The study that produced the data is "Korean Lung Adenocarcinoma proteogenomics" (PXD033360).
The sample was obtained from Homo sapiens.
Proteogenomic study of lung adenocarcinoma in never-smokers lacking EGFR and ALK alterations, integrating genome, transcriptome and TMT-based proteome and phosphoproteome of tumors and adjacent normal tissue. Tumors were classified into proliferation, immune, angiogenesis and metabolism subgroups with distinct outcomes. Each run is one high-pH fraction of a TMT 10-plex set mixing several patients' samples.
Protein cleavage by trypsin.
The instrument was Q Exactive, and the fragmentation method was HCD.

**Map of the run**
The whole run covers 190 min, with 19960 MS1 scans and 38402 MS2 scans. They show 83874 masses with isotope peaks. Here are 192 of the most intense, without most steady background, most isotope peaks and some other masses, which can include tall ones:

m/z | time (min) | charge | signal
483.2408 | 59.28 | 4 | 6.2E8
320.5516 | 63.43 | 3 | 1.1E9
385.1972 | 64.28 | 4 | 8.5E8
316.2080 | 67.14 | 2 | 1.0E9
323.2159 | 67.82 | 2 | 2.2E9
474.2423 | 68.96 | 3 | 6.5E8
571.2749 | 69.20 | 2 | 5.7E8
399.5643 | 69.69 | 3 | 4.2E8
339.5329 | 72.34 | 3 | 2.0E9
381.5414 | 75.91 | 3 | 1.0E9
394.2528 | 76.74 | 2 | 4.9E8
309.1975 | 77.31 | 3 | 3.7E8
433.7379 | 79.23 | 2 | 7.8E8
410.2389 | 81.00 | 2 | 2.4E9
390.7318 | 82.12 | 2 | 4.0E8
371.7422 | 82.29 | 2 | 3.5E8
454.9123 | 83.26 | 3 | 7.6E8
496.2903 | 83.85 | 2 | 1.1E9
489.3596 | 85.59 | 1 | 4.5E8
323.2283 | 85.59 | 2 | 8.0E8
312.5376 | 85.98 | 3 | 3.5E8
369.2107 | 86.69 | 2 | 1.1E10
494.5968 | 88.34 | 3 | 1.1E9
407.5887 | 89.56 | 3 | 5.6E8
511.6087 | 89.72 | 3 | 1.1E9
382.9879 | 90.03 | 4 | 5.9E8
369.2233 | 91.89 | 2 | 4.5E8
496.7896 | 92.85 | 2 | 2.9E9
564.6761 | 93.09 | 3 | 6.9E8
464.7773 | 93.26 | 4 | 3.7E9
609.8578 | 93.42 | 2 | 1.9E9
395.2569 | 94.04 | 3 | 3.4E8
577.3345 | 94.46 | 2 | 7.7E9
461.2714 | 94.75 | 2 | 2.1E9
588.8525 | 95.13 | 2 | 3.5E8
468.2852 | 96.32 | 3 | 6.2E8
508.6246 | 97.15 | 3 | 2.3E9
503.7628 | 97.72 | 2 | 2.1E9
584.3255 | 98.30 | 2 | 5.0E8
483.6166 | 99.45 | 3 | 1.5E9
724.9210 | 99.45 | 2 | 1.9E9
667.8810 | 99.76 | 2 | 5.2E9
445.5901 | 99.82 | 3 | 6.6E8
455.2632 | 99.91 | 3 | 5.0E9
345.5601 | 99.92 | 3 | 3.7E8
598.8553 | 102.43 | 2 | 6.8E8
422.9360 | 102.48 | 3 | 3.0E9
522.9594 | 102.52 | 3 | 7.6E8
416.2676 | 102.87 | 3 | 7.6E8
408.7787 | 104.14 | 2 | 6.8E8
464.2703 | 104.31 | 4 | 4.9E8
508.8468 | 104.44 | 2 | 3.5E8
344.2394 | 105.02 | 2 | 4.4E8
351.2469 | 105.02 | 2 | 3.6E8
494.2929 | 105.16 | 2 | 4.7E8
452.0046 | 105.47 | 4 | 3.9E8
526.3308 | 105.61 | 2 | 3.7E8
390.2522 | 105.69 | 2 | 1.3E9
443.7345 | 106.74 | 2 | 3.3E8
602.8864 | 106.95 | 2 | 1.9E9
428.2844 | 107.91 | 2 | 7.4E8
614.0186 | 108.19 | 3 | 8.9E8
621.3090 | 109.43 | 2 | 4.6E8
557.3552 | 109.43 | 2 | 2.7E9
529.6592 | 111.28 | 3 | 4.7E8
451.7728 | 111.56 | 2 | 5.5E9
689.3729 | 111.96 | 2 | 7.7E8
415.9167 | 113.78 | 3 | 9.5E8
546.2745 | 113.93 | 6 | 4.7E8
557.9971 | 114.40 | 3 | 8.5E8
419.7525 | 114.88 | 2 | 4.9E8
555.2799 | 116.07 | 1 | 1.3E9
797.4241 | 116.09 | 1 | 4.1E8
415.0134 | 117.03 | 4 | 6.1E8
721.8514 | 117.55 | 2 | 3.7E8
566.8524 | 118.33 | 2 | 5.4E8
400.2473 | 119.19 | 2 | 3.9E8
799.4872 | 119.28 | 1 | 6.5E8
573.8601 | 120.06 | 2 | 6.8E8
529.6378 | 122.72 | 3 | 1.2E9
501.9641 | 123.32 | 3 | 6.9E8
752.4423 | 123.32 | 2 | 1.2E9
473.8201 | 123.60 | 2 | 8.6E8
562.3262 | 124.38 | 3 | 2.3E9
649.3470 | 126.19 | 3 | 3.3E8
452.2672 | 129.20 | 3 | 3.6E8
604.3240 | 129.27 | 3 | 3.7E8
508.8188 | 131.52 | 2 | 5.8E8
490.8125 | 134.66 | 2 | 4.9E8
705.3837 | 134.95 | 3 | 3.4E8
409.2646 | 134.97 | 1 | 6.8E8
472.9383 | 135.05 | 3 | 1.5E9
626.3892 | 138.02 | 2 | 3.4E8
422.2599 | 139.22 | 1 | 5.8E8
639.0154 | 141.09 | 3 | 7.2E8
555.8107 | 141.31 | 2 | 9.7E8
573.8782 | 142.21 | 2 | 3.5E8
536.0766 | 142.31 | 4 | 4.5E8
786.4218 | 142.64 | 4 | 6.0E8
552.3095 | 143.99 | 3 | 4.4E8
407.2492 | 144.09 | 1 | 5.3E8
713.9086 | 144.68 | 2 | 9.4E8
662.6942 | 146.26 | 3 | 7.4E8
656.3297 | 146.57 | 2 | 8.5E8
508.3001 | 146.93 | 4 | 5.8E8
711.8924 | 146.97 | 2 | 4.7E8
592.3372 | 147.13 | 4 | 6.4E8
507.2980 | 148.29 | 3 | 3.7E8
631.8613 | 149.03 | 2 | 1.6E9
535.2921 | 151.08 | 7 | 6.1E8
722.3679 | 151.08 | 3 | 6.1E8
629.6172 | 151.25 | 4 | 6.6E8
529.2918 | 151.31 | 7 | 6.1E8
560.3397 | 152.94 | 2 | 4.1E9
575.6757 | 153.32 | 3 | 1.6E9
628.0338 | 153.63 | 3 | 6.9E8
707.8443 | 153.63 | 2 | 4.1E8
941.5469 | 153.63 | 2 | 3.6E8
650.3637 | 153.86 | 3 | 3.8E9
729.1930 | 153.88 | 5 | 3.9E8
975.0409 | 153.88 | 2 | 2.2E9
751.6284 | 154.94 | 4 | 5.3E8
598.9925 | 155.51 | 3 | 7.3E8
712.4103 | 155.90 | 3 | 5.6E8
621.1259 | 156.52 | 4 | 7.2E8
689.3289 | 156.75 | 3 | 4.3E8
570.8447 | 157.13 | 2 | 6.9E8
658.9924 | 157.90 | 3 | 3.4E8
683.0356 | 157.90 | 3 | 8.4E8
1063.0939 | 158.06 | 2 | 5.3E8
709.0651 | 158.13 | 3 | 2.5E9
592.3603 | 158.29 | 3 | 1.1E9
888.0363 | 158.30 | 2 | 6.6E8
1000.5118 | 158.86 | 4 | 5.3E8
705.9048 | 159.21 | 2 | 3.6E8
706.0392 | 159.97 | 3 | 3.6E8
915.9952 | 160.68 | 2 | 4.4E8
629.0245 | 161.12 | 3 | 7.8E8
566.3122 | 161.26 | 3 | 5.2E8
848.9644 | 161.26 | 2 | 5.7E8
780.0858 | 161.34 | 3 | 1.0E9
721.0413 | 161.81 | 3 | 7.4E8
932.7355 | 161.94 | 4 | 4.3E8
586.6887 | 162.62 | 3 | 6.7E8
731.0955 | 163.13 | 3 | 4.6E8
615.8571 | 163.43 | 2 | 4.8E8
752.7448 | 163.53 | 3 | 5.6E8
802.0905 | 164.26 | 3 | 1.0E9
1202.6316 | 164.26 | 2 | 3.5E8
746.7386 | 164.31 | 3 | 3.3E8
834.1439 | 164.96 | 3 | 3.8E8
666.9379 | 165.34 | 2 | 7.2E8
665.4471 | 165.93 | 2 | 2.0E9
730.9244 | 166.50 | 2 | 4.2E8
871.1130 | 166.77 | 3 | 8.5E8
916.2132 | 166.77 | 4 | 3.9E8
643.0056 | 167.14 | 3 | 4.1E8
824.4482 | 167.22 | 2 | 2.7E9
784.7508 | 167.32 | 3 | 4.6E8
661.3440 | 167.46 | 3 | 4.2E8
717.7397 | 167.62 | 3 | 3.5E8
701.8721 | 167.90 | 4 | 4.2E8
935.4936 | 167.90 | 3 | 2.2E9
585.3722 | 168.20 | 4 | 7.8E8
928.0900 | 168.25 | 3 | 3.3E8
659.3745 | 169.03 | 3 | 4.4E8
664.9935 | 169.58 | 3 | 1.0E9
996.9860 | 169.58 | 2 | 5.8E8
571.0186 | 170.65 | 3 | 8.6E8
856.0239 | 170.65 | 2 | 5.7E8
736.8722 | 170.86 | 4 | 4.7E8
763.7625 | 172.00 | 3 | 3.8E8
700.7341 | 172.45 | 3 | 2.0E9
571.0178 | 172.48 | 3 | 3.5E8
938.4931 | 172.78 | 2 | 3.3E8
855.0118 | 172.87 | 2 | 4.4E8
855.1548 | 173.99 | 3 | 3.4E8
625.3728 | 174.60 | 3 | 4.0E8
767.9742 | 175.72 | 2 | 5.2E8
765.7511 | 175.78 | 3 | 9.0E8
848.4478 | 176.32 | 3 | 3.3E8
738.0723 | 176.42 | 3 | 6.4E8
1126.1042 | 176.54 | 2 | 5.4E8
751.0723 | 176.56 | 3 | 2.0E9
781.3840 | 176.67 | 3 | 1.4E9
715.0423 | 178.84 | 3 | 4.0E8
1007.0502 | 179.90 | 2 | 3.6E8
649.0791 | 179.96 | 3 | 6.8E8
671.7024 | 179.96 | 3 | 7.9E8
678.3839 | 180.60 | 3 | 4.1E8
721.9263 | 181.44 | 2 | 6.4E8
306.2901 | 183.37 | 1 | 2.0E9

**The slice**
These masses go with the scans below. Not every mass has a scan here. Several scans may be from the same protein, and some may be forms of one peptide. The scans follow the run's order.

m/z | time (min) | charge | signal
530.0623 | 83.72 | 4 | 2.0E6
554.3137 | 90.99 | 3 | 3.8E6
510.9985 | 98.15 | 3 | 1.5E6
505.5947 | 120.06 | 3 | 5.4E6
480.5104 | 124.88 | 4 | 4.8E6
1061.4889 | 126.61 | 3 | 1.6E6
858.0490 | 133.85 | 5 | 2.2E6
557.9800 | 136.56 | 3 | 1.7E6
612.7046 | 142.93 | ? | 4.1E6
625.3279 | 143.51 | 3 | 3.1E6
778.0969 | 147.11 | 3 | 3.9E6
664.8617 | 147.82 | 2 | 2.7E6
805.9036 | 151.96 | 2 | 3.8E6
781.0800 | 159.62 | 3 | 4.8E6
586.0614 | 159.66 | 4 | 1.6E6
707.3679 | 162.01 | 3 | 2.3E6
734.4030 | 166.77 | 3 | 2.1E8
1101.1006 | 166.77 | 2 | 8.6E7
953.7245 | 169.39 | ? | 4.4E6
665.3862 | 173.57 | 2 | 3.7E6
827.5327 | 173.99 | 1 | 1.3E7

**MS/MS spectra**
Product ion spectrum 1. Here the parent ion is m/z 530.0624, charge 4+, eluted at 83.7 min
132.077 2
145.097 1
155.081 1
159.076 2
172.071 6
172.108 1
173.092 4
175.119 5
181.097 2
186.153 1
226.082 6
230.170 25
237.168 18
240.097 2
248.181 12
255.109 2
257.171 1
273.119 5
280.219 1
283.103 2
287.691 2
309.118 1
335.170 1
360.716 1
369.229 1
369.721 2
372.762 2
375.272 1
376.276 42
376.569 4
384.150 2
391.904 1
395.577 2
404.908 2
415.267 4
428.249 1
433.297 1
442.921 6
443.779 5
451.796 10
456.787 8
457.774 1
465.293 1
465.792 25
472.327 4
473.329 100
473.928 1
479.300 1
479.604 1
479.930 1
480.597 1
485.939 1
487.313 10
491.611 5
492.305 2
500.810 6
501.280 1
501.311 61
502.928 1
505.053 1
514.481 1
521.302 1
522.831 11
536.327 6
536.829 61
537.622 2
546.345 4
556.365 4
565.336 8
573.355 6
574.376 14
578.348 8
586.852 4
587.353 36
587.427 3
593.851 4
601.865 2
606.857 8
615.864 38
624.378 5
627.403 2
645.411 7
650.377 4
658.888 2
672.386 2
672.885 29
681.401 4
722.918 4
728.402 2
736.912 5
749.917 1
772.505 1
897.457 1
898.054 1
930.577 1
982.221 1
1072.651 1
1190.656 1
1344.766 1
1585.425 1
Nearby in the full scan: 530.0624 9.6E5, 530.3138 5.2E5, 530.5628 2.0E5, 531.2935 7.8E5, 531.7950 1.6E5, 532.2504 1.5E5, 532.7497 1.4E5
Putative peptide: [TMT6plex]-K[TMT6plex]GQGTAATGNQATPK[TMT6plex]
Match probability: 0.99
Source protein: FK506-binding protein 15 (FKBP15, Q5T1M5)
Ions assigned: 145.097 (internal-TA-CO), 155.081 (internal-TA-H2O), 159.076 (internal-GT), 172.071 (internal-GN), 173.092 (internal-TA), 230.170 (intact tag), 237.168 (y(2)++), 255.109 (internal-TGN-H2O), 273.119 (internal-TGN), 287.691 (y(3)++), 376.276 (y(1)+), 415.267 (b(4)++), 456.787 (b(5)-H2O++), 465.792 (b(5)++), 473.329 (y(2)+), 492.305 (b(6)-H2O++), 501.311 (b(6)++), 536.829 (b(7)++), 556.365 (y(3)-H2O+), 574.376 (y(3)+), 578.348 (b(8)-H2O++), 587.353 (b(8)++), 587.427 (b(1)+), 606.857 (b(9)-H2O++), 615.864 (b(9)++), 627.403 (y(4)-H2O+), 645.411 (y(4)+), 672.885 (b(10)++), 728.402 (b(11)-NH3++), 736.912 (b(11)++), 772.505 (b(3)+), 930.577 (b(5)+), 1072.651 (b(7)+), 1344.766 (b(10)+)

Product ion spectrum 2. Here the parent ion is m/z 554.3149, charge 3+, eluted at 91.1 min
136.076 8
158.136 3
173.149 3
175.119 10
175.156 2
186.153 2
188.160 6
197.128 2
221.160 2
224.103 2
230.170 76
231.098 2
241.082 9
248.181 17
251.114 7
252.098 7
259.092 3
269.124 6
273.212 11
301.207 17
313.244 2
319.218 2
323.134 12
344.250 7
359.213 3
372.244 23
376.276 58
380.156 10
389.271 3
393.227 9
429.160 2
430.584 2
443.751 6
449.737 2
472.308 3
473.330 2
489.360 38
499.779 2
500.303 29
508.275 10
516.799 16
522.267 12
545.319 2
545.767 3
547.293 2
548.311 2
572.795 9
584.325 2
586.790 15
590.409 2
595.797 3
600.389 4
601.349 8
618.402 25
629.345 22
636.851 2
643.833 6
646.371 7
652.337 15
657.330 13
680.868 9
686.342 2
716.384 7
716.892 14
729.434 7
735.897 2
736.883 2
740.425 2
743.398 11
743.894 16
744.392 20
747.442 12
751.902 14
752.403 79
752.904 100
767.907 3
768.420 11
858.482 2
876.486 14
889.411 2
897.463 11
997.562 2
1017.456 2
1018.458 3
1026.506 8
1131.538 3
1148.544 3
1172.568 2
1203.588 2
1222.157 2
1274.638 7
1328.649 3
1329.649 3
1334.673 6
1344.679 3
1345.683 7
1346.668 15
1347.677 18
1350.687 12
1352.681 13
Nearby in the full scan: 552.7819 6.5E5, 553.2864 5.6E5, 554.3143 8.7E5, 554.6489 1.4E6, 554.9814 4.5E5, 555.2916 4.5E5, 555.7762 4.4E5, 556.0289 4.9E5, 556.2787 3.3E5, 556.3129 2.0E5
Putative peptide: [TMT6plex]-AAQEREEELK[TMT6plex]
Match probability: 0.99
Source protein: PALM2-AKAP2 fusion protein (PALM2AKAP2, Q9Y2D5)
Ions assigned: 230.170 (intact tag), 273.212 (a(1)+), 301.207 (b(1)+), 344.250 (a(2)+), 372.244 (b(2)+), 376.276 (y(1)+), 393.227 (b(5)++), 472.308 (a(3)+), 489.360 (y(2)+), 500.303 (b(3)+), 516.799 (y(6)++), 522.267 (b(7)++), 548.311 (parent-H2O+++), 586.790 (b(8)++), 600.389 (y(3)-H2O+), 601.349 (a(4)+), 618.402 (y(3)+), 629.345 (b(4)+), 680.868 (y(9)++), 729.434 (y(4)-H2O+), 747.442 (y(4)+), 768.420 (b(5)-NH3+), 858.482 (y(5)-H2O+), 876.486 (y(5)+), 897.463 (b(6)-NH3+), 1026.506 (b(7)-NH3+), 1172.568 (b(8)+)

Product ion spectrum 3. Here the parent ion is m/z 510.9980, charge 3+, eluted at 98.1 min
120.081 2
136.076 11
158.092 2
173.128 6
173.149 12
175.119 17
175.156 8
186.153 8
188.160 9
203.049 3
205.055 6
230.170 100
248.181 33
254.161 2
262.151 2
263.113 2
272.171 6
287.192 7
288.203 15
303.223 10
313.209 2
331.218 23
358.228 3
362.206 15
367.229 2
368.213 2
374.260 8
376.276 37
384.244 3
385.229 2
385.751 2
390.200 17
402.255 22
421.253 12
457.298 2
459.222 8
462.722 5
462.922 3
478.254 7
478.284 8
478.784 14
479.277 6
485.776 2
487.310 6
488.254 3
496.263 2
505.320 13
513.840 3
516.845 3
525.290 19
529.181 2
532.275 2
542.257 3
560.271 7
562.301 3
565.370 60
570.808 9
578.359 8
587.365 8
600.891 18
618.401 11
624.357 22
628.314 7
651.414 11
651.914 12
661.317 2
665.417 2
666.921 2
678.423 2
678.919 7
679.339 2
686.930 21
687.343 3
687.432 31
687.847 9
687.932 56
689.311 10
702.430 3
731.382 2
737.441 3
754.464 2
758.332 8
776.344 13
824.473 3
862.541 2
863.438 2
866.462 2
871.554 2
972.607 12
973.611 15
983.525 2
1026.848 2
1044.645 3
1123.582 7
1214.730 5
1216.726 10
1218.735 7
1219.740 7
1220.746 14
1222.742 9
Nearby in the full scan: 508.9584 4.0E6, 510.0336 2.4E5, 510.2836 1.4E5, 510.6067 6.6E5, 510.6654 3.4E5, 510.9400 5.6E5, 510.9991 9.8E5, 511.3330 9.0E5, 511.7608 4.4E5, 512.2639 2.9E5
Putative peptide: [TMT6plex]-TAPGK[TMT6plex]IEK[TMT6plex]
Match probability: 0.99
Source protein: PALM2-AKAP2 fusion protein (PALM2AKAP2, Q9Y2D5)
Ions assigned: 230.170 (intact tag), 303.223 (a(1)+), 331.218 (b(1)+), 374.260 (a(2)+), 376.276 (y(1)+), 384.244 (b(2)-H2O+), 402.255 (b(2)+), 457.298 (b(5)++), 487.310 (y(2)-H2O+), 505.320 (y(2)+), 513.840 (b(6)++), 516.845 (y(5)++), 565.370 (y(6)++), 578.359 (b(7)++), 600.891 (y(7)++), 618.401 (y(3)+), 754.464 (internal-PGK[TMT6plex]IE)

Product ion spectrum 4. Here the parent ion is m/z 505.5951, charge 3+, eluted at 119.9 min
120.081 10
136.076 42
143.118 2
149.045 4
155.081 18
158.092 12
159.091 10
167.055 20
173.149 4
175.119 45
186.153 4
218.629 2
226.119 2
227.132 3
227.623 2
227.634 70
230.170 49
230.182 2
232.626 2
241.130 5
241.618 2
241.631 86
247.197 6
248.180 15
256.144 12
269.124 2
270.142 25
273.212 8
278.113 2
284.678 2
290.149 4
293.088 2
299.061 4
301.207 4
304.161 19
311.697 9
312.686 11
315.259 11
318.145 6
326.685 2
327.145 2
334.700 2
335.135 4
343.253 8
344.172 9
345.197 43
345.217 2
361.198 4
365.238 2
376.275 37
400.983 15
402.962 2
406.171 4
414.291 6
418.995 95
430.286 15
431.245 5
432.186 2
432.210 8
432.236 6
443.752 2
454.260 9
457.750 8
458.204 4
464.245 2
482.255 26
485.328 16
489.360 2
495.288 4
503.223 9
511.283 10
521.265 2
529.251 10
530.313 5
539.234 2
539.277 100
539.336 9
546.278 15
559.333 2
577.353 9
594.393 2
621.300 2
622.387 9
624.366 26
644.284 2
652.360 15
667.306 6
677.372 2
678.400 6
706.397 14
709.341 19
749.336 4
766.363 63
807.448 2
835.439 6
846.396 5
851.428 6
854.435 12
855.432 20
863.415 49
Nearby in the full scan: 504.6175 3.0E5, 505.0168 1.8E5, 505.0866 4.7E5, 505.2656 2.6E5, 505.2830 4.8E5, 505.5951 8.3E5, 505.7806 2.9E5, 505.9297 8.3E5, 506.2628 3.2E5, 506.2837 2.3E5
Putative peptide: [TMT6plex]-DHGLPGYNAWR
Match probability: 0.99
Source protein: Myeloperoxidase (MPO, P05164) (or a close relative)
Ions assigned: 136.076 (imm. Y), 155.081 (internal-PG), 158.092 (y(1)-NH3+), 159.091 (imm. W), 175.119 (y(1)+), 230.170 (intact tag), 232.626 (b(2)-H2O++), 241.631 (b(2)++), 270.142 (b(3)++), 278.113 (internal-YN), 318.145 (internal-PGY), 326.685 (b(4)++), 335.135 (internal-GYN), 344.172 (y(2)-NH3+), 345.197 (b(1)+), 361.198 (y(2)+), 406.171 (internal-GYNA), 432.186 (internal-PGYN), 432.210 (y(7)++), 432.236 (y(3)+), 454.260 (a(2)+), 464.245 (b(2)-H2O+), 482.255 (b(2)+), 503.223 (internal-PGYNA), 511.283 (a(3)+), 521.265 (b(3)-H2O+), 529.251 (y(4)-NH3+), 539.277 (b(3)+), 546.278 (y(4)+), 624.366 (a(4)+), 652.360 (b(4)+), 709.341 (y(5)+), 749.336 (y(6)-NH3+), 766.363 (y(6)+), 846.396 (y(7)-NH3+), 863.415 (y(7)+)

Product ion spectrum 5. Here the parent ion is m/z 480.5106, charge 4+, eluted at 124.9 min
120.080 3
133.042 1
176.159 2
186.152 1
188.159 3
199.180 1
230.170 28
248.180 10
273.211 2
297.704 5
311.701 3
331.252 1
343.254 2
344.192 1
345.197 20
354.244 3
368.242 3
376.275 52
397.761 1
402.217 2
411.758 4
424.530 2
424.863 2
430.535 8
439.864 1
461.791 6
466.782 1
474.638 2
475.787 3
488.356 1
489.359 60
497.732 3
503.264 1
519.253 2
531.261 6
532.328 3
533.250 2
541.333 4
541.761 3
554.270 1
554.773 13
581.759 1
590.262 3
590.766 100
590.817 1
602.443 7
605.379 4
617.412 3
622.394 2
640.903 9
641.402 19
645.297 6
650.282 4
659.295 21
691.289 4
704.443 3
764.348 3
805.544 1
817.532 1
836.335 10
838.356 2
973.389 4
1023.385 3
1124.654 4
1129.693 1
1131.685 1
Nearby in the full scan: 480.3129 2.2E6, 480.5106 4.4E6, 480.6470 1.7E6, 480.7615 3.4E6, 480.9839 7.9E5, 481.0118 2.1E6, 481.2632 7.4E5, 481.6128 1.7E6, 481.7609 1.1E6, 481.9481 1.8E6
Putative peptide: [TMT6plex]-N[Deamidated]GEC[Carbamidomethyl]FRADHLLK[TMT6plex]
Match probability: 0.99
Source protein: Glycine--tRNA ligase (GARS1, P41250)
Ions assigned: 120.080 (imm. F), 133.042 (imm. C(cam)), 230.170 (intact tag), 345.197 (b(1)+), 376.275 (y(1)+), 402.217 (b(2)+), 439.864 (b(9)+++), 489.359 (y(2)+), 497.732 (b(6)++), 503.264 (a(3)+), 531.261 (b(3)+), 532.328 (y(7)-H2O++), 533.250 (b(7)++), 541.333 (y(7)++), 581.759 (b(8)-H2O++), 590.766 (b(8)++), 602.443 (y(3)+), 650.282 (b(9)-H2O++), 659.295 (b(9)++), 691.289 (b(4)+), 838.356 (b(5)+)

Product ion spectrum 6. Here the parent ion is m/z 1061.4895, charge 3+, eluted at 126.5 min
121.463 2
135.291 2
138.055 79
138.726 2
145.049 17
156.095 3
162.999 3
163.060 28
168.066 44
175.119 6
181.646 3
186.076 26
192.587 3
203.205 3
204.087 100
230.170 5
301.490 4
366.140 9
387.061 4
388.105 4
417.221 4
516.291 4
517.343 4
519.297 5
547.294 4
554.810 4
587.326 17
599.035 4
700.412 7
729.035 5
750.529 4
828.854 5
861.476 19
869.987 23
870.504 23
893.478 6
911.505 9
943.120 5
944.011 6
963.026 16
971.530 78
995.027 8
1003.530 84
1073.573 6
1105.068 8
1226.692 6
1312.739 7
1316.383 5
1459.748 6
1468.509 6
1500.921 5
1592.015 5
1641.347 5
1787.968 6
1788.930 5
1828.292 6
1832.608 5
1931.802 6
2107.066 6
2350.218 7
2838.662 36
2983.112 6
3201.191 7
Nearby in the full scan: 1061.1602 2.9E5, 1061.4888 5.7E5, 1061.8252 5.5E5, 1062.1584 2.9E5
Putative peptide: [TMT6plex]-N[Glycan:HexNAc2Hex6]M[Oxidation]SNQLGLLAVNQR via the M+1 peak
Match probability: 0.90
Source protein: Myeloperoxidase (MPO, P05164)
Ions assigned: 138.055 (oxonium HexNAc fragment), 168.066 (oxonium HexNAc-2H2O), 175.119 (y(1)+), 186.076 (oxonium HexNAc-H2O), 204.087 (oxonium HexNAc), 230.170 (intact tag), 366.140 (oxonium HexHexNAc), 417.221 (y(3)+), 516.291 (y(4)+), 587.326 (y(5)+), 700.412 (y(6)+), 870.504 (y(8)+), 1003.530 (Y1++), 1105.068 (Y2++), 1312.739 (y(12)+), 1459.748 (y(13)+)

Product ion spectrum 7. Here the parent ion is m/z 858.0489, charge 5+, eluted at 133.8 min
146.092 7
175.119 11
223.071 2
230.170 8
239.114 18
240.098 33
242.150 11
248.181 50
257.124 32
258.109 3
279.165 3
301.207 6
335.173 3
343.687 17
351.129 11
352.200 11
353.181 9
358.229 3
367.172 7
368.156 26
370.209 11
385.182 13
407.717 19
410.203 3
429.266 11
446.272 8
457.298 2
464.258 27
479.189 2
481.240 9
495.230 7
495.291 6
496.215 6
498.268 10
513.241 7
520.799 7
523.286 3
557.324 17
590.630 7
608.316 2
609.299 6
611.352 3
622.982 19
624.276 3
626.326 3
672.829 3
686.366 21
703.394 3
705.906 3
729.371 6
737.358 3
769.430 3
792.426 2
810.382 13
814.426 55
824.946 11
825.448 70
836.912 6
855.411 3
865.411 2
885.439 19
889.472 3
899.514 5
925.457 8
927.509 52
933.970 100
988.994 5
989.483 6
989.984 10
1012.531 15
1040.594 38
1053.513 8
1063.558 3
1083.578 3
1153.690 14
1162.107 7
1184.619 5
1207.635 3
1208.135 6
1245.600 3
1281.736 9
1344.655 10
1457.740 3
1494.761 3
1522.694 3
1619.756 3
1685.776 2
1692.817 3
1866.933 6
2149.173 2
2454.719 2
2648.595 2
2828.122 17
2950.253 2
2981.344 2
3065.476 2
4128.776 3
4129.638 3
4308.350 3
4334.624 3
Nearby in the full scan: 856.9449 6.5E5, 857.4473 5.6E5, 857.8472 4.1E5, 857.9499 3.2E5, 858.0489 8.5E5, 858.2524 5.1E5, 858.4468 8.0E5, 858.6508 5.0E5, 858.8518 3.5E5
Putative peptide: [TMT6plex]-AQQEQLLLQK[TMT6plex]QLQQQQQ[Deamidated]QPPSQLC[Carbamidomethyl]TAPASSHER
Match probability: 0.15
Close rivals: [TMT6plex]-AQQEQLLLQK[TMT6plex]QLQ[Deamidated]QQQQQPPSQLC[Carbamidomethyl]TAPASSHER, 0.10; [TMT6plex]-AQQEQLLLQK[TMT6plex]QLQQQQ[Deamidated]QQPPSQLC[Carbamidomethyl]TAPASSHER, 0.10; [TMT6plex]-AQQEQLLLQK[TMT6plex]QLQQQ[Deamidated]QQQPPSQLC[Carbamidomethyl]TAPASSHER, 0.10
Source protein: PALM2-AKAP2 fusion protein (PALM2AKAP2, Q9Y2D5), if the peptide is right
Ions assigned under the best match: 175.119 (y(1)+), 230.170 (intact tag), 301.207 (b(1)+), 370.209 (internal-QLQ), 385.182 (internal-QQQ), 410.203 (internal-QPPS), 429.266 (b(2)+), 498.268 (internal-QLQQ), 513.241 (internal-QQQQ), 523.286 (internal-PPSQL), 557.324 (b(3)+), 686.366 (b(4)+), 810.382 (y(15)-H2O++), 814.426 (b(5)+), 899.514 (a(6)+), 927.509 (b(6)+), 1040.594 (b(7)+), 1281.736 (b(9)+), 1522.694 (y(14)-H2O+), 1619.756 (y(15)-H2O+)

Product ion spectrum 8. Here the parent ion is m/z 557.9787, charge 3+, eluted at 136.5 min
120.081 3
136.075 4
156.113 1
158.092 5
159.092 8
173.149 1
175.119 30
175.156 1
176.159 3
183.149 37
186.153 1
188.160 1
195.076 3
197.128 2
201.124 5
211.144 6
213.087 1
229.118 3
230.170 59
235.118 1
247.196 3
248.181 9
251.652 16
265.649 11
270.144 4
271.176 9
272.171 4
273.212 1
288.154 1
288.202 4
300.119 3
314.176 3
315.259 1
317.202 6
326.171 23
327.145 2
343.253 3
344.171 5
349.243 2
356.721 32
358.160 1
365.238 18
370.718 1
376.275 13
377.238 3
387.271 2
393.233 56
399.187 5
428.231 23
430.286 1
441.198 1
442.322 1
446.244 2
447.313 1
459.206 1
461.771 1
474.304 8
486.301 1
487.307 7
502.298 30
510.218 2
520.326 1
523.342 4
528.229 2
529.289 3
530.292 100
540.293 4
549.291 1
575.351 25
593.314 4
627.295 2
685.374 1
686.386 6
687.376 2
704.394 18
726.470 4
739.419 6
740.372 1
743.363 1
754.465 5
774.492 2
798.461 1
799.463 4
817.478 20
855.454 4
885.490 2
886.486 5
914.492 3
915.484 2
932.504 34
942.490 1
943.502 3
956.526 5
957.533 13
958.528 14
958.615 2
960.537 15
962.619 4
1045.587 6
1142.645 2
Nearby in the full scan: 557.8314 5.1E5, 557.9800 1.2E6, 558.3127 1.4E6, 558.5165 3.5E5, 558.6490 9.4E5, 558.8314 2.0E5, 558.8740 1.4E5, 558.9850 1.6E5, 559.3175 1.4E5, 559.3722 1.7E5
Putative peptide: [TMT6plex]-YHPIDIETSVIR
Match probability: 0.99
Source protein: Disco-interacting protein 2 homolog A (DIP2A, Q14689) (or a close relative)
Ions assigned: 136.075 (imm. Y), 158.092 (y(1)-NH3+), 175.119 (y(1)+), 183.149 (internal-PI-CO), 201.124 (internal-ID-CO), 211.144 (internal-PI), 229.118 (internal-ID), 230.170 (intact tag), 235.118 (internal-HP), 265.649 (b(2)++), 270.144 (internal-TSV-H2O), 271.176 (y(2)-NH3+), 288.154 (internal-TSV), 288.202 (y(2)+), 314.176 (b(3)++), 326.171 (internal-PID), 358.160 (internal-DIE), 365.238 (a(1)+), 370.718 (b(4)++), 387.271 (y(3)+), 393.233 (b(1)+), 428.231 (b(5)++), 459.206 (internal-DIET), 474.304 (y(4)+), 502.298 (a(2)+), 530.292 (b(2)+), 540.293 (b(7)-H2O++), 549.291 (b(7)++), 575.351 (y(5)+), 686.386 (y(6)-H2O+), 704.394 (y(6)+), 799.463 (y(7)-H2O+), 817.478 (y(7)+), 855.454 (b(5)+), 914.492 (y(8)-H2O+), 915.484 (y(8)-NH3+), 932.504 (y(8)+), 1045.587 (y(9)+), 1142.645 (y(10)+)

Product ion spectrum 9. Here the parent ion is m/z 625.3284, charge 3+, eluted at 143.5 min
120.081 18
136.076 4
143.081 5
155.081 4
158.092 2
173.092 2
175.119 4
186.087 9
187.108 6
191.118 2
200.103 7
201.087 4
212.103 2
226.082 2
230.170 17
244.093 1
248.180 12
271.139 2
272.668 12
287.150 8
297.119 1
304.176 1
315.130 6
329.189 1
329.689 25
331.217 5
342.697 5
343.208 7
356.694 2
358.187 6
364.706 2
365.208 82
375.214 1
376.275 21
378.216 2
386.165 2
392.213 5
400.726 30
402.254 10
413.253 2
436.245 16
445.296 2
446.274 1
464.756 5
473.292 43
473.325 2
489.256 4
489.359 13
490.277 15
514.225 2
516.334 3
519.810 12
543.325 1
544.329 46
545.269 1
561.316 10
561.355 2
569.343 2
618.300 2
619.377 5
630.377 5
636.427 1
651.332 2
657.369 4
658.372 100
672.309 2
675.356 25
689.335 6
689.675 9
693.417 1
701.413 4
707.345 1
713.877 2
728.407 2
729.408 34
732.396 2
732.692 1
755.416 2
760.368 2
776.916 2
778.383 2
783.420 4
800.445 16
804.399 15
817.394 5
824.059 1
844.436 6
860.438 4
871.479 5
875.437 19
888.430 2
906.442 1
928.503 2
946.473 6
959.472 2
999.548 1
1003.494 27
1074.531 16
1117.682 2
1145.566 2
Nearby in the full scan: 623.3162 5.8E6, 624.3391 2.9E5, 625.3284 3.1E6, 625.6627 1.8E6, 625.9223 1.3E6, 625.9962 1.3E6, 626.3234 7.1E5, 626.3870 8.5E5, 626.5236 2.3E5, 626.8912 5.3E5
Putative peptide: [TMT6plex]-TAAANAAAGAAENAFRAP
Match probability: 0.99
Source protein: Secretory carrier-associated membrane protein 3 (SCAMP3, O14828)
Ions assigned: 120.081 (imm. F), 143.081 (internal-AA), 158.092 (internal-AN-CO), 173.092 (internal-AE-CO), 186.087 (internal-AN), 187.108 (y(2)+), 200.103 (internal-AAG), 201.087 (internal-AE), 226.082 (internal-EN-H2O), 230.170 (intact tag), 244.093 (internal-EN), 271.139 (internal-AAAG), 297.119 (internal-AEN-H2O), 304.176 (internal-FR), 315.130 (internal-AEN), 331.217 (b(1)+), 343.208 (y(3)+), 375.214 (internal-AFR), 386.165 (internal-AAEN), 402.254 (b(2)+), 445.296 (a(3)+), 473.292 (b(3)+), 489.256 (internal-NAFR), 490.277 (y(4)+), 516.334 (a(4)+), 544.329 (b(4)+), 561.316 (y(5)+), 630.377 (a(5)+), 658.372 (b(5)+), 675.356 (y(6)+), 701.413 (a(6)+), 729.408 (b(6)+), 783.420 (b(7)-NH3+), 800.445 (b(7)+), 804.399 (y(7)+), 844.436 (b(16)++), 871.479 (b(8)+), 875.437 (y(8)+), 928.503 (b(9)+), 946.473 (y(9)+), 999.548 (b(10)+), 1003.494 (y(10)+), 1074.531 (y(11)+), 1145.566 (y(12)+)

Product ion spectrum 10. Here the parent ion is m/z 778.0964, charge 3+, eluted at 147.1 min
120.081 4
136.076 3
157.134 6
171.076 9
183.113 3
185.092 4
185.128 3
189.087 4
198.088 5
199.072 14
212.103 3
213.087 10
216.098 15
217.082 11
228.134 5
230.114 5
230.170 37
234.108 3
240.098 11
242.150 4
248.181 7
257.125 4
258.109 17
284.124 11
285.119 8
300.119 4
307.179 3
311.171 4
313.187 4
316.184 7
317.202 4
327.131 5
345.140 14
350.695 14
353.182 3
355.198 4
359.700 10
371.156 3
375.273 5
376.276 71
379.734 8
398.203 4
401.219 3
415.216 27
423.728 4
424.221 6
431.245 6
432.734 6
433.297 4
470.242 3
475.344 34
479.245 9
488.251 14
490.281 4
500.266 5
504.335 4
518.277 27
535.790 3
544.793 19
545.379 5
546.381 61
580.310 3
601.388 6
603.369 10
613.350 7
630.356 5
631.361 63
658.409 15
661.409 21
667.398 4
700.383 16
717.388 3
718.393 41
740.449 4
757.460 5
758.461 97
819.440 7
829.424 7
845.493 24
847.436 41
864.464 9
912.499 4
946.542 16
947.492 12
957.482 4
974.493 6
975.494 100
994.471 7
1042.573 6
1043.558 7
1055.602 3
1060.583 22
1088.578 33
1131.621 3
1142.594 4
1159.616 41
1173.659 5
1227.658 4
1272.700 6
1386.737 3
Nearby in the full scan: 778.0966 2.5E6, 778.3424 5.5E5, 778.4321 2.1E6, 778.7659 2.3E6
Putative peptide: [TMT6plex]-SNSLSEQLAINTSPDAVK[TMT6plex]
Match probability: 0.99
Source protein: FK506-binding protein 15 (FKBP15, Q5T1M5)
Ions assigned: 157.134 (internal-LA-CO), 171.076 (internal-TS-H2O), 185.092 (internal-SP), 185.128 (internal-LA), 189.087 (internal-TS), 198.088 (internal-NT-H2O), 199.072 (internal-SE-H2O), 213.087 (internal-PD), 216.098 (internal-NT), 217.082 (internal-SE), 228.134 (internal-IN), 230.114 (internal-EQ-CO), 230.170 (intact tag), 240.098 (internal-EQ-H2O), 242.150 (internal-QL), 258.109 (internal-EQ), 284.124 (internal-PDA), 300.119 (internal-SPD), 313.187 (internal-QLA), 317.202 (b(1)+), 327.131 (internal-SEQ-H2O), 345.140 (internal-SEQ), 371.156 (internal-SPDA), 376.276 (y(1)+), 379.734 (y(5)++), 431.245 (b(2)+), 475.344 (y(2)+), 490.281 (a(3)+), 500.266 (b(3)-H2O+), 518.277 (b(3)+), 546.381 (y(3)+), 603.369 (a(4)+), 613.350 (b(4)-H2O+), 631.361 (b(4)+), 661.409 (y(4)+), 700.383 (b(5)-H2O+), 718.393 (b(5)+), 740.449 (y(5)-H2O+), 758.461 (y(5)+), 819.440 (a(6)+), 829.424 (b(6)-H2O+), 845.493 (y(6)+), 847.436 (b(6)+), 946.542 (y(7)+), 957.482 (b(7)-H2O+), 975.494 (b(7)+), 1042.573 (y(8)-H2O+), 1043.558 (y(8)-NH3+), 1060.583 (y(8)+), 1088.578 (b(8)+), 1131.621 (a(9)+), 1142.594 (b(9)-NH3+), 1159.616 (b(9)+), 1173.659 (y(9)+), 1272.700 (b(10)+), 1386.737 (b(11)+)

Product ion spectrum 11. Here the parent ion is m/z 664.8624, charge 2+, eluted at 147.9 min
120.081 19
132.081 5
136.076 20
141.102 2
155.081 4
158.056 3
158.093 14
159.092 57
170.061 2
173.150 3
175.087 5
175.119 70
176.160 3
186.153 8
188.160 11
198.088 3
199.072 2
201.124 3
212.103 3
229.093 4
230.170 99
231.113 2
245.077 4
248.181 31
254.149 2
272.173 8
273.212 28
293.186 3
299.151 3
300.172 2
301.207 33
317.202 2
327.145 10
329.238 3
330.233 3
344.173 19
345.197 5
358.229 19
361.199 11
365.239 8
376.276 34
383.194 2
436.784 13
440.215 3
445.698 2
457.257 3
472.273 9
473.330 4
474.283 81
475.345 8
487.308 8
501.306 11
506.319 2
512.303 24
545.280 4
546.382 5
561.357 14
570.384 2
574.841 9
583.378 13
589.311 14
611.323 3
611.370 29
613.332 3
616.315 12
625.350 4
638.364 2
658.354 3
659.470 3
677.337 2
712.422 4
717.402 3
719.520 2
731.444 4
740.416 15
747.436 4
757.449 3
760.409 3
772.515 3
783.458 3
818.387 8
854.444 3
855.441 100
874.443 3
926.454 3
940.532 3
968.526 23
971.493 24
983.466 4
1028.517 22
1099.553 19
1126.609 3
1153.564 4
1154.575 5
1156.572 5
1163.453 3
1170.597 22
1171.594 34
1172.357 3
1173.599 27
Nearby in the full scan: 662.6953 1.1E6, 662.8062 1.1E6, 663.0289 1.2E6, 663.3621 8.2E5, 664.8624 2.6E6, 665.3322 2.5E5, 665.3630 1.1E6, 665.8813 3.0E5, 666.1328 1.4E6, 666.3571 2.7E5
Putative peptide: [TMT6plex]-AGPGVEDLWR
Match probability: 0.99
Source protein: Dual specificity protein phosphatase 12 (DUSP12, Q9UNI6)
Ions assigned: 155.081 (internal-GP), 158.093 (y(1)-NH3+), 159.092 (imm. W), 175.119 (y(1)+), 212.103 (internal-GPG), 230.170 (intact tag), 245.077 (internal-ED), 254.149 (internal-PGV), 273.212 (a(1)+), 300.172 (internal-LW), 301.207 (b(1)+), 330.233 (a(2)+), 344.173 (y(2)-NH3+), 358.229 (b(2)+), 361.199 (y(2)+), 383.194 (internal-PGVE), 457.257 (y(3)-NH3+), 474.283 (y(3)+), 512.303 (b(4)+), 583.378 (a(5)+), 589.311 (y(4)+), 611.370 (b(5)+), 712.422 (a(6)+), 740.416 (b(6)+), 855.441 (b(7)+), 874.443 (y(7)+), 940.532 (a(8)+), 968.526 (b(8)+), 971.493 (y(8)+), 1028.517 (y(9)+)

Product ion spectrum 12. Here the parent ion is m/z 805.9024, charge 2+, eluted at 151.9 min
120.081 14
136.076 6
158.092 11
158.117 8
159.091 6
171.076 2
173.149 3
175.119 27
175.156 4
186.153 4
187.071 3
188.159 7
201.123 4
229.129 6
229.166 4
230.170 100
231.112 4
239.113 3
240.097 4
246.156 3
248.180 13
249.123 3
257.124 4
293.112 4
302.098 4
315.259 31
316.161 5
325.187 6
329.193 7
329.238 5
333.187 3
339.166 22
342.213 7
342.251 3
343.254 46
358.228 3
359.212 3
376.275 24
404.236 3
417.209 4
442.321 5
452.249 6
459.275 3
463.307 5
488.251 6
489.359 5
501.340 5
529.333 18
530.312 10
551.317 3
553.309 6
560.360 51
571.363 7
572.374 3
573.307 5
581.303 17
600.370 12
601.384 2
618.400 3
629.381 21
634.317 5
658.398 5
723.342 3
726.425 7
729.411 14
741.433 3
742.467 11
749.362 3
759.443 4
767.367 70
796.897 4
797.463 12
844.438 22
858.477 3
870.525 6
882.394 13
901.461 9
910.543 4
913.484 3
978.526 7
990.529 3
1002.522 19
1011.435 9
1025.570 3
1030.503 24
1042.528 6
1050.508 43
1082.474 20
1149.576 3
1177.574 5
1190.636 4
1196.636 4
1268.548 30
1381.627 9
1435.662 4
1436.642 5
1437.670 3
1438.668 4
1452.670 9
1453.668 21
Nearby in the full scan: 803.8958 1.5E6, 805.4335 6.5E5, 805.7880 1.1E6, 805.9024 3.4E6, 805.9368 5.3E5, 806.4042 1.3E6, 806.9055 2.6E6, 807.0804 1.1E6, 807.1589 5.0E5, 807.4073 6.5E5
Putative peptide: [TMT6plex]-LWAEDGEFTSAR
Match probability: 0.99
Source protein: PALM2-AKAP2 fusion protein (PALM2AKAP2, Q9Y2D5)
Ions assigned: 120.081 (imm. F), 158.092 (y(1)-NH3+), 159.091 (imm. W), 175.119 (y(1)+), 187.071 (internal-GE), 229.129 (y(2)-NH3+), 230.170 (intact tag), 231.112 (internal-FT-H2O), 246.156 (y(2)+), 249.123 (internal-FT), 302.098 (internal-EDG), 315.259 (a(1)+), 316.161 (y(3)-NH3+), 333.187 (y(3)+), 343.254 (b(1)+), 417.209 (y(4)-NH3+), 501.340 (a(2)+), 529.333 (b(2)+), 572.374 (a(3)+), 581.303 (y(5)+), 600.370 (b(3)+), 729.411 (b(4)+), 749.362 (y(7)-H2O+), 767.367 (y(7)+), 796.897 (parent-H2O++), 844.438 (b(5)+), 882.394 (y(8)+), 901.461 (b(6)+), 1011.435 (y(9)+), 1030.503 (b(7)+), 1082.474 (y(10)+), 1149.576 (a(8)+), 1177.574 (b(8)+), 1268.548 (y(11)+)

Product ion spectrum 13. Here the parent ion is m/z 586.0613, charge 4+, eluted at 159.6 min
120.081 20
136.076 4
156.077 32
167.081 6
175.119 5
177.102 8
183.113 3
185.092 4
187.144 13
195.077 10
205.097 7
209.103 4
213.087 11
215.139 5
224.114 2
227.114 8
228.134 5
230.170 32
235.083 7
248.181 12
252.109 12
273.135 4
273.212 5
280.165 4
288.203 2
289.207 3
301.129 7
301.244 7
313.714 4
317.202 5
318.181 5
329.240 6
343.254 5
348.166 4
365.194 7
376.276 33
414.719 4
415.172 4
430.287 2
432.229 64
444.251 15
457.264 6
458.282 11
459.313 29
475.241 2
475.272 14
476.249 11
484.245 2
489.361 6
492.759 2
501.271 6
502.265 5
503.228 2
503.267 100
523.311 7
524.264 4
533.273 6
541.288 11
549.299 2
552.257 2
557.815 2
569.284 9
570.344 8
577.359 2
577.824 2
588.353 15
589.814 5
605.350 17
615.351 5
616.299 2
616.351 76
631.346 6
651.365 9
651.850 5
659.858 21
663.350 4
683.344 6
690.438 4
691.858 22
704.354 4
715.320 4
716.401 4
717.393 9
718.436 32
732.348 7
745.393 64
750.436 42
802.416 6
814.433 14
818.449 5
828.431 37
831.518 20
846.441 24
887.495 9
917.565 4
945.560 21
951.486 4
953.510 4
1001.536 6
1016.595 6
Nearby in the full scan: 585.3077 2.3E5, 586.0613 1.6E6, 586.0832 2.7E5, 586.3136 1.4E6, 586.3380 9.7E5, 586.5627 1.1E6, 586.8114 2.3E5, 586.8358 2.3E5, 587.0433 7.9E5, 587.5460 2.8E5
Putative peptide: [TMT6plex]-SDALETLGFLNHYQM[Oxidation]K[TMT6plex]
Match probability: 0.99
Source protein: Heterogeneous nuclear ribonucleoprotein L (HNRNPL, P14866)
Ions assigned: 120.081 (imm. F), 136.076 (imm. Y), 177.102 (internal-GF-CO), 187.144 (internal-TL-CO), 205.097 (internal-GF), 215.139 (internal-TL), 224.114 (internal-NH-CO), 228.134 (internal-LN), 230.170 (intact tag), 252.109 (internal-NH), 273.135 (internal-HY-CO), 289.207 (a(1)+), 301.129 (internal-HY), 317.202 (b(1)+), 318.181 (internal-LGF), 365.194 (internal-LNH), 376.276 (y(1)+), 415.172 (internal-NHY), 432.229 (b(2)+), 444.251 (y(5)-CH4SO++), 457.264 (internal-LETL), 459.313 (y(2)-CH4SO+), 475.272 (a(3)+), 476.249 (y(5)++), 501.271 (y(6)-CH4SO++), 503.267 (b(3)+), 523.311 (y(2)+), 533.273 (y(6)++), 557.815 (y(7)-CH4SO++), 588.353 (a(4)+), 589.814 (y(7)++), 616.351 (b(4)+), 631.346 (y(8)-CH4SO++), 651.365 (y(3)+), 659.858 (y(9)-CH4SO++), 663.350 (y(8)++), 683.344 (y(9)-NH3++), 691.858 (y(9)++), 717.393 (a(5)+), 745.393 (b(5)+), 750.436 (y(4)-CH4SO+), 814.433 (y(4)+), 818.449 (a(6)+), 828.431 (b(6)-H2O+), 846.441 (b(6)+), 887.495 (y(5)-CH4SO+), 951.486 (y(5)+), 1001.536 (y(6)-CH4SO+)

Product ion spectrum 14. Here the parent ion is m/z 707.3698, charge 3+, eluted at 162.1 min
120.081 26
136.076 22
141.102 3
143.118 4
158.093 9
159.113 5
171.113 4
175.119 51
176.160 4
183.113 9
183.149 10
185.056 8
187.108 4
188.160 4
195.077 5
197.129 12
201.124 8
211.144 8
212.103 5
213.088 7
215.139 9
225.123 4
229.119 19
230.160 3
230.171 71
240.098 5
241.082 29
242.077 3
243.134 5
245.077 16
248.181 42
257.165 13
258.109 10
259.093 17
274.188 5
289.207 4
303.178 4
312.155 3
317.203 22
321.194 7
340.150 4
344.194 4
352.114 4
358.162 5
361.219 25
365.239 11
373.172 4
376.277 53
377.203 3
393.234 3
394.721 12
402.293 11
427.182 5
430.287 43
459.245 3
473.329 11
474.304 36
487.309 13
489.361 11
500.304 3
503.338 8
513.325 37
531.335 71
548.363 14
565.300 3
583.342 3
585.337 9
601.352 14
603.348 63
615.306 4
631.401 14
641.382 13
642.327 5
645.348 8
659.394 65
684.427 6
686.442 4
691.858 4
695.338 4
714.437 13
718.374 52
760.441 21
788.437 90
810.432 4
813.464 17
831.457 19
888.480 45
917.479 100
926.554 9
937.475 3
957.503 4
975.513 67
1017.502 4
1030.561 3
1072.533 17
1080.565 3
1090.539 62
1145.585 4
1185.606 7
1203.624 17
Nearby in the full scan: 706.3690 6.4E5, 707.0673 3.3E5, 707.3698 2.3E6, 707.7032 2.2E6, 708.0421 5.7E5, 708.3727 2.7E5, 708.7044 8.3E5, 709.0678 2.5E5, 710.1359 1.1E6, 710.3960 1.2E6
Putative peptide: [TMT6plex]-SLTQEELDSGLDELSVR
Match probability: 0.99
Source protein: PALM2-AKAP2 fusion protein (PALM2AKAP2, Q9Y2D5)
Ions assigned: 143.118 (internal-GL-CO), 158.093 (y(1)-NH3+), 159.113 (internal-SV-CO), 171.113 (internal-GL), 175.119 (y(1)+), 183.113 (internal-LS-H2O), 187.108 (internal-SV), 197.129 (internal-LT-H2O), 201.124 (internal-LS), 215.139 (internal-LT), 225.123 (internal-EL-H2O), 229.119 (internal-LD), 230.171 (intact tag), 240.098 (internal-QE-H2O), 241.082 (internal-EE-H2O), 243.134 (internal-EL), 245.077 (internal-DE), 257.165 (y(2)-NH3+), 258.109 (internal-QE), 259.093 (internal-EE), 274.188 (y(2)+), 289.207 (a(1)+), 317.203 (b(1)+), 340.150 (internal-ELD-H2O), 344.194 (y(3)-NH3+), 358.162 (internal-ELD), 361.219 (y(3)+), 373.172 (internal-LDSG), 402.293 (a(2)+), 430.287 (b(2)+), 474.304 (y(4)+), 503.338 (a(3)+), 513.325 (b(3)-H2O+), 531.335 (b(3)+), 585.337 (y(5)-H2O+), 603.348 (y(5)+), 631.401 (a(4)+), 641.382 (b(4)-H2O+), 659.394 (b(4)+), 718.374 (y(6)+), 760.441 (a(5)+), 788.437 (b(5)+), 831.457 (y(7)+), 888.480 (y(8)+), 917.479 (b(6)+), 957.503 (y(9)-H2O+), 975.513 (y(9)+), 1030.561 (b(7)+), 1072.533 (y(10)-H2O+), 1090.539 (y(10)+), 1145.585 (b(8)+), 1185.606 (y(11)-H2O+), 1203.624 (y(11)+)

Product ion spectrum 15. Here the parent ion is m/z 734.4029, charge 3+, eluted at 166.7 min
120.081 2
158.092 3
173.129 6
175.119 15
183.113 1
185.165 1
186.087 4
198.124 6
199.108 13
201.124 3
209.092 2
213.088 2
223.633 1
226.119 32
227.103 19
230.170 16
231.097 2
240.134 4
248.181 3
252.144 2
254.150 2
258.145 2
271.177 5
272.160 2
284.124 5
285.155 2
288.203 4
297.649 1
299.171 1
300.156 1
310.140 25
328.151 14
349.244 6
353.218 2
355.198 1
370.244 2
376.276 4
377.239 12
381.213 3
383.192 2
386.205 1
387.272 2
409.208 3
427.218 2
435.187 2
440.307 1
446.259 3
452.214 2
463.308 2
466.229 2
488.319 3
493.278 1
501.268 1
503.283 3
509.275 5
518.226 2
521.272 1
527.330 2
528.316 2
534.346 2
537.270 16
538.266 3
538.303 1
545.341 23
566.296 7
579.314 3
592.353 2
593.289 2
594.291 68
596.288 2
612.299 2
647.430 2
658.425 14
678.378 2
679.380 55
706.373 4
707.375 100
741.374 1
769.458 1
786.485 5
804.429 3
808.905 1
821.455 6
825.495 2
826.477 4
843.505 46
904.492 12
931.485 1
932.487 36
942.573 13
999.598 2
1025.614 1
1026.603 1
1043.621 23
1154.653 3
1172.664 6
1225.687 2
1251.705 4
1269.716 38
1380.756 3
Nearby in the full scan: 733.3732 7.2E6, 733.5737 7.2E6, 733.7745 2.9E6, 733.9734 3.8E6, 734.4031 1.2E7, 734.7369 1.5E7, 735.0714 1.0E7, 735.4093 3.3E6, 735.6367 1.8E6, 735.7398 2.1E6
Putative peptide: [TMT6plex]-FC[Carbamidomethyl]GLPQPETVGQLGTVLR
Match probability: 0.99
Source protein: Myeloperoxidase (MPO, P05164)
Ions assigned: 120.081 (imm. F), 158.092 (y(1)-NH3+), 173.129 (internal-TV-CO), 175.119 (y(1)+), 183.113 (internal-TV-H2O), 186.087 (internal-GQ), 198.124 (internal-PQ-CO), 199.108 (internal-PE-CO), 201.124 (internal-TV), 209.092 (internal-PE-H2O), 213.088 (internal-ET-H2O), 226.119 (internal-PQ), 227.103 (internal-PE), 230.170 (intact tag), 231.097 (internal-ET), 240.134 (internal-TVG-H2O), 254.150 (internal-LGT-H2O), 258.145 (internal-TVG), 271.177 (y(2)-NH3+), 272.160 (internal-LGT), 285.155 (internal-VGQ), 288.203 (y(2)+), 299.171 (internal-GQL), 310.140 (internal-PET-H2O), 328.151 (internal-PET), 349.244 (a(1)+), 370.244 (y(3)-NH3+), 377.239 (b(1)+), 386.205 (internal-TVGQ), 387.272 (y(3)+), 427.218 (internal-PETV), 452.214 (internal-PQPE), 488.319 (y(4)+), 509.275 (a(2)+), 527.330 (y(5)-H2O+), 528.316 (y(5)-NH3+), 537.270 (b(2)+), 545.341 (y(5)+), 566.296 (a(3)+), 594.291 (b(3)+), 612.299 (internal-PETVGQ), 658.425 (y(6)+), 679.380 (a(4)+), 707.375 (b(4)+), 769.458 (y(7)-NH3+), 786.485 (y(7)+), 804.429 (b(5)+), 825.495 (y(8)-H2O+), 826.477 (y(8)-NH3+), 843.505 (y(8)+), 904.492 (a(6)+), 932.487 (b(6)+), 942.573 (y(9)+), 1025.614 (y(10)-H2O+), 1026.603 (y(10)-NH3+), 1043.621 (y(10)+), 1154.653 (y(11)-H2O+), 1172.664 (y(11)+), 1251.705 (y(12)-H2O+), 1269.716 (y(12)+), 1380.756 (y(13)-NH3+)

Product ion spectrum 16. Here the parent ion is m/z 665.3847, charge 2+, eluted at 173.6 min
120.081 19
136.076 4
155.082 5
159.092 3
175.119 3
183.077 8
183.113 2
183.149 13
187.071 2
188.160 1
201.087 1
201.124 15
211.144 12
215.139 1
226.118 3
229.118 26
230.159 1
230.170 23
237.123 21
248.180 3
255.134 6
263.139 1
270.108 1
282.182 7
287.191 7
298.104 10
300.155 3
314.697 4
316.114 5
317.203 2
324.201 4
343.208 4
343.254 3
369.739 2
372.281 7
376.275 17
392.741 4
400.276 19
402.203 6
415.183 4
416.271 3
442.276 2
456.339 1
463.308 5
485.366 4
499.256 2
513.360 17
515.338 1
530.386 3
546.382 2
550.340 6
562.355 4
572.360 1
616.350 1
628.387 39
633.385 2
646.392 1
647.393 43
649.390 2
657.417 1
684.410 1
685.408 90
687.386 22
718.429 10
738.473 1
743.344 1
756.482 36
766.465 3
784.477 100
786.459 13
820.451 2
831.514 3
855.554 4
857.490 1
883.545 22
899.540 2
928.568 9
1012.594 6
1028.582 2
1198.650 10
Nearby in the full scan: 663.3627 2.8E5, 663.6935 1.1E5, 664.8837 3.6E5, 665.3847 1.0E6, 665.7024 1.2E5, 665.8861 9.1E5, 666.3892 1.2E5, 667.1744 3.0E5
Putative peptide: [TMT6plex]-GLIDGVVEADL
Match probability: 0.90
Source protein: Heterogeneous nuclear ribonucleoprotein L (HNRNPL, P14866)
Ions assigned: 183.077 (internal-EA-H2O), 187.071 (internal-AD), 201.087 (internal-EA), 229.118 (y(2)-H2O+), 230.170 (intact tag), 287.191 (b(1)+), 298.104 (internal-EAD-H2O), 300.155 (y(3)-H2O+), 316.114 (internal-EAD), 372.281 (a(2)+), 400.276 (b(2)+), 415.183 (internal-VEAD), 485.366 (a(3)+), 513.360 (b(3)+), 628.387 (b(4)+), 657.417 (a(5)+), 685.408 (b(5)+), 756.482 (a(6)+), 766.465 (b(6)-H2O+), 784.477 (b(6)+), 855.554 (a(7)+), 883.545 (b(7)+), 1012.594 (b(8)+), 1198.650 (b(10)+)

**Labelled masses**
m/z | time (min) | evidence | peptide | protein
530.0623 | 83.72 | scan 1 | [TMT6plex]-K[TMT6plex]GQGTAATGNQATPK[TMT6plex] | FKBP15
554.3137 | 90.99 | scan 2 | [TMT6plex]-AAQEREEELK[TMT6plex] | PALM2AKAP2
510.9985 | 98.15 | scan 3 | [TMT6plex]-TAPGK[TMT6plex]IEK[TMT6plex] | PALM2AKAP2
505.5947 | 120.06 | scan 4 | [TMT6plex]-DHGLPGYNAWR | MPO (or a close relative)
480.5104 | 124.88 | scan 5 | [TMT6plex]-N[Deamidated]GEC[Carbamidomethyl]FRADHLLK[TMT6plex] | GARS1
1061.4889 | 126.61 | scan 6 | [TMT6plex]-N[Glycan:HexNAc2Hex6]M[Oxidation]SNQLGLLAVNQR via the M+1 peak | MPO
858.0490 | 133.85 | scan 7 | [TMT6plex]-AQQEQLLLQK[TMT6plex]QLQQQQQ[Deamidated]QPPSQLC[Carbamidomethyl]TAPASSHER (only a guess) | PALM2AKAP2, if the peptide is right
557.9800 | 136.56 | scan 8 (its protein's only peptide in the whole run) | [TMT6plex]-YHPIDIETSVIR | DIP2A (or a close relative) (rests on one peptide)
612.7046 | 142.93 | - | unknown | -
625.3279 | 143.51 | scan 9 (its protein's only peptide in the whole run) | [TMT6plex]-TAAANAAAGAAENAFRAP | SCAMP3 (rests on one peptide)
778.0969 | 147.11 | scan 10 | [TMT6plex]-SNSLSEQLAINTSPDAVK[TMT6plex] | FKBP15
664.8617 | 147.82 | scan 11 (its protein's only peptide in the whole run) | [TMT6plex]-AGPGVEDLWR | DUSP12 (rests on one peptide)
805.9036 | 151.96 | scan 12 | [TMT6plex]-LWAEDGEFTSAR | PALM2AKAP2
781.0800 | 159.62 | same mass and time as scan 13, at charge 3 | [TMT6plex]-SDALETLGFLNHYQM[Oxidation]K[TMT6plex] | HNRNPL
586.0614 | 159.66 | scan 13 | [TMT6plex]-SDALETLGFLNHYQM[Oxidation]K[TMT6plex] | HNRNPL
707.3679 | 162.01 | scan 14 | [TMT6plex]-SLTQEELDSGLDELSVR | PALM2AKAP2
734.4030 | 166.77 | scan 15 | [TMT6plex]-FC[Carbamidomethyl]GLPQPETVGQLGTVLR | MPO
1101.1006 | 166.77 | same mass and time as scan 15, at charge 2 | [TMT6plex]-FC[Carbamidomethyl]GLPQPETVGQLGTVLR | MPO
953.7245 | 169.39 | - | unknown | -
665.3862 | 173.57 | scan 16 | [TMT6plex]-GLIDGVVEADL | HNRNPL
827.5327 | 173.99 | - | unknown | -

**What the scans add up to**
- Scans 1 and 10: 2 peptides of FK506-binding protein 15 (FKBP15, Q5T1M5). These scans cover residues 49-63 and 344-361 of its 1219 residues.
- Scans 2, 3, 12 and 14: 4 peptides of PALM2-AKAP2 fusion protein (PALM2AKAP2, Q9Y2D5). These scans cover residues 661-672, 696-712, 959-968 and 996-1003 of its 1103 residues. Scan 7 may belong here too.
- Scans 4, 6 and 15: 3 peptides of Myeloperoxidase (MPO, P05164). These scans cover residues 355-368, 593-603 and 605-622 of its 745 residues. 1 of the peptides could also come from a close relative.
- Scans 13 and 16: 2 peptides of Heterogeneous nuclear ribonucleoprotein L (HNRNPL, P14866). These scans cover residues 108-118 and 553-568 of its 589 residues.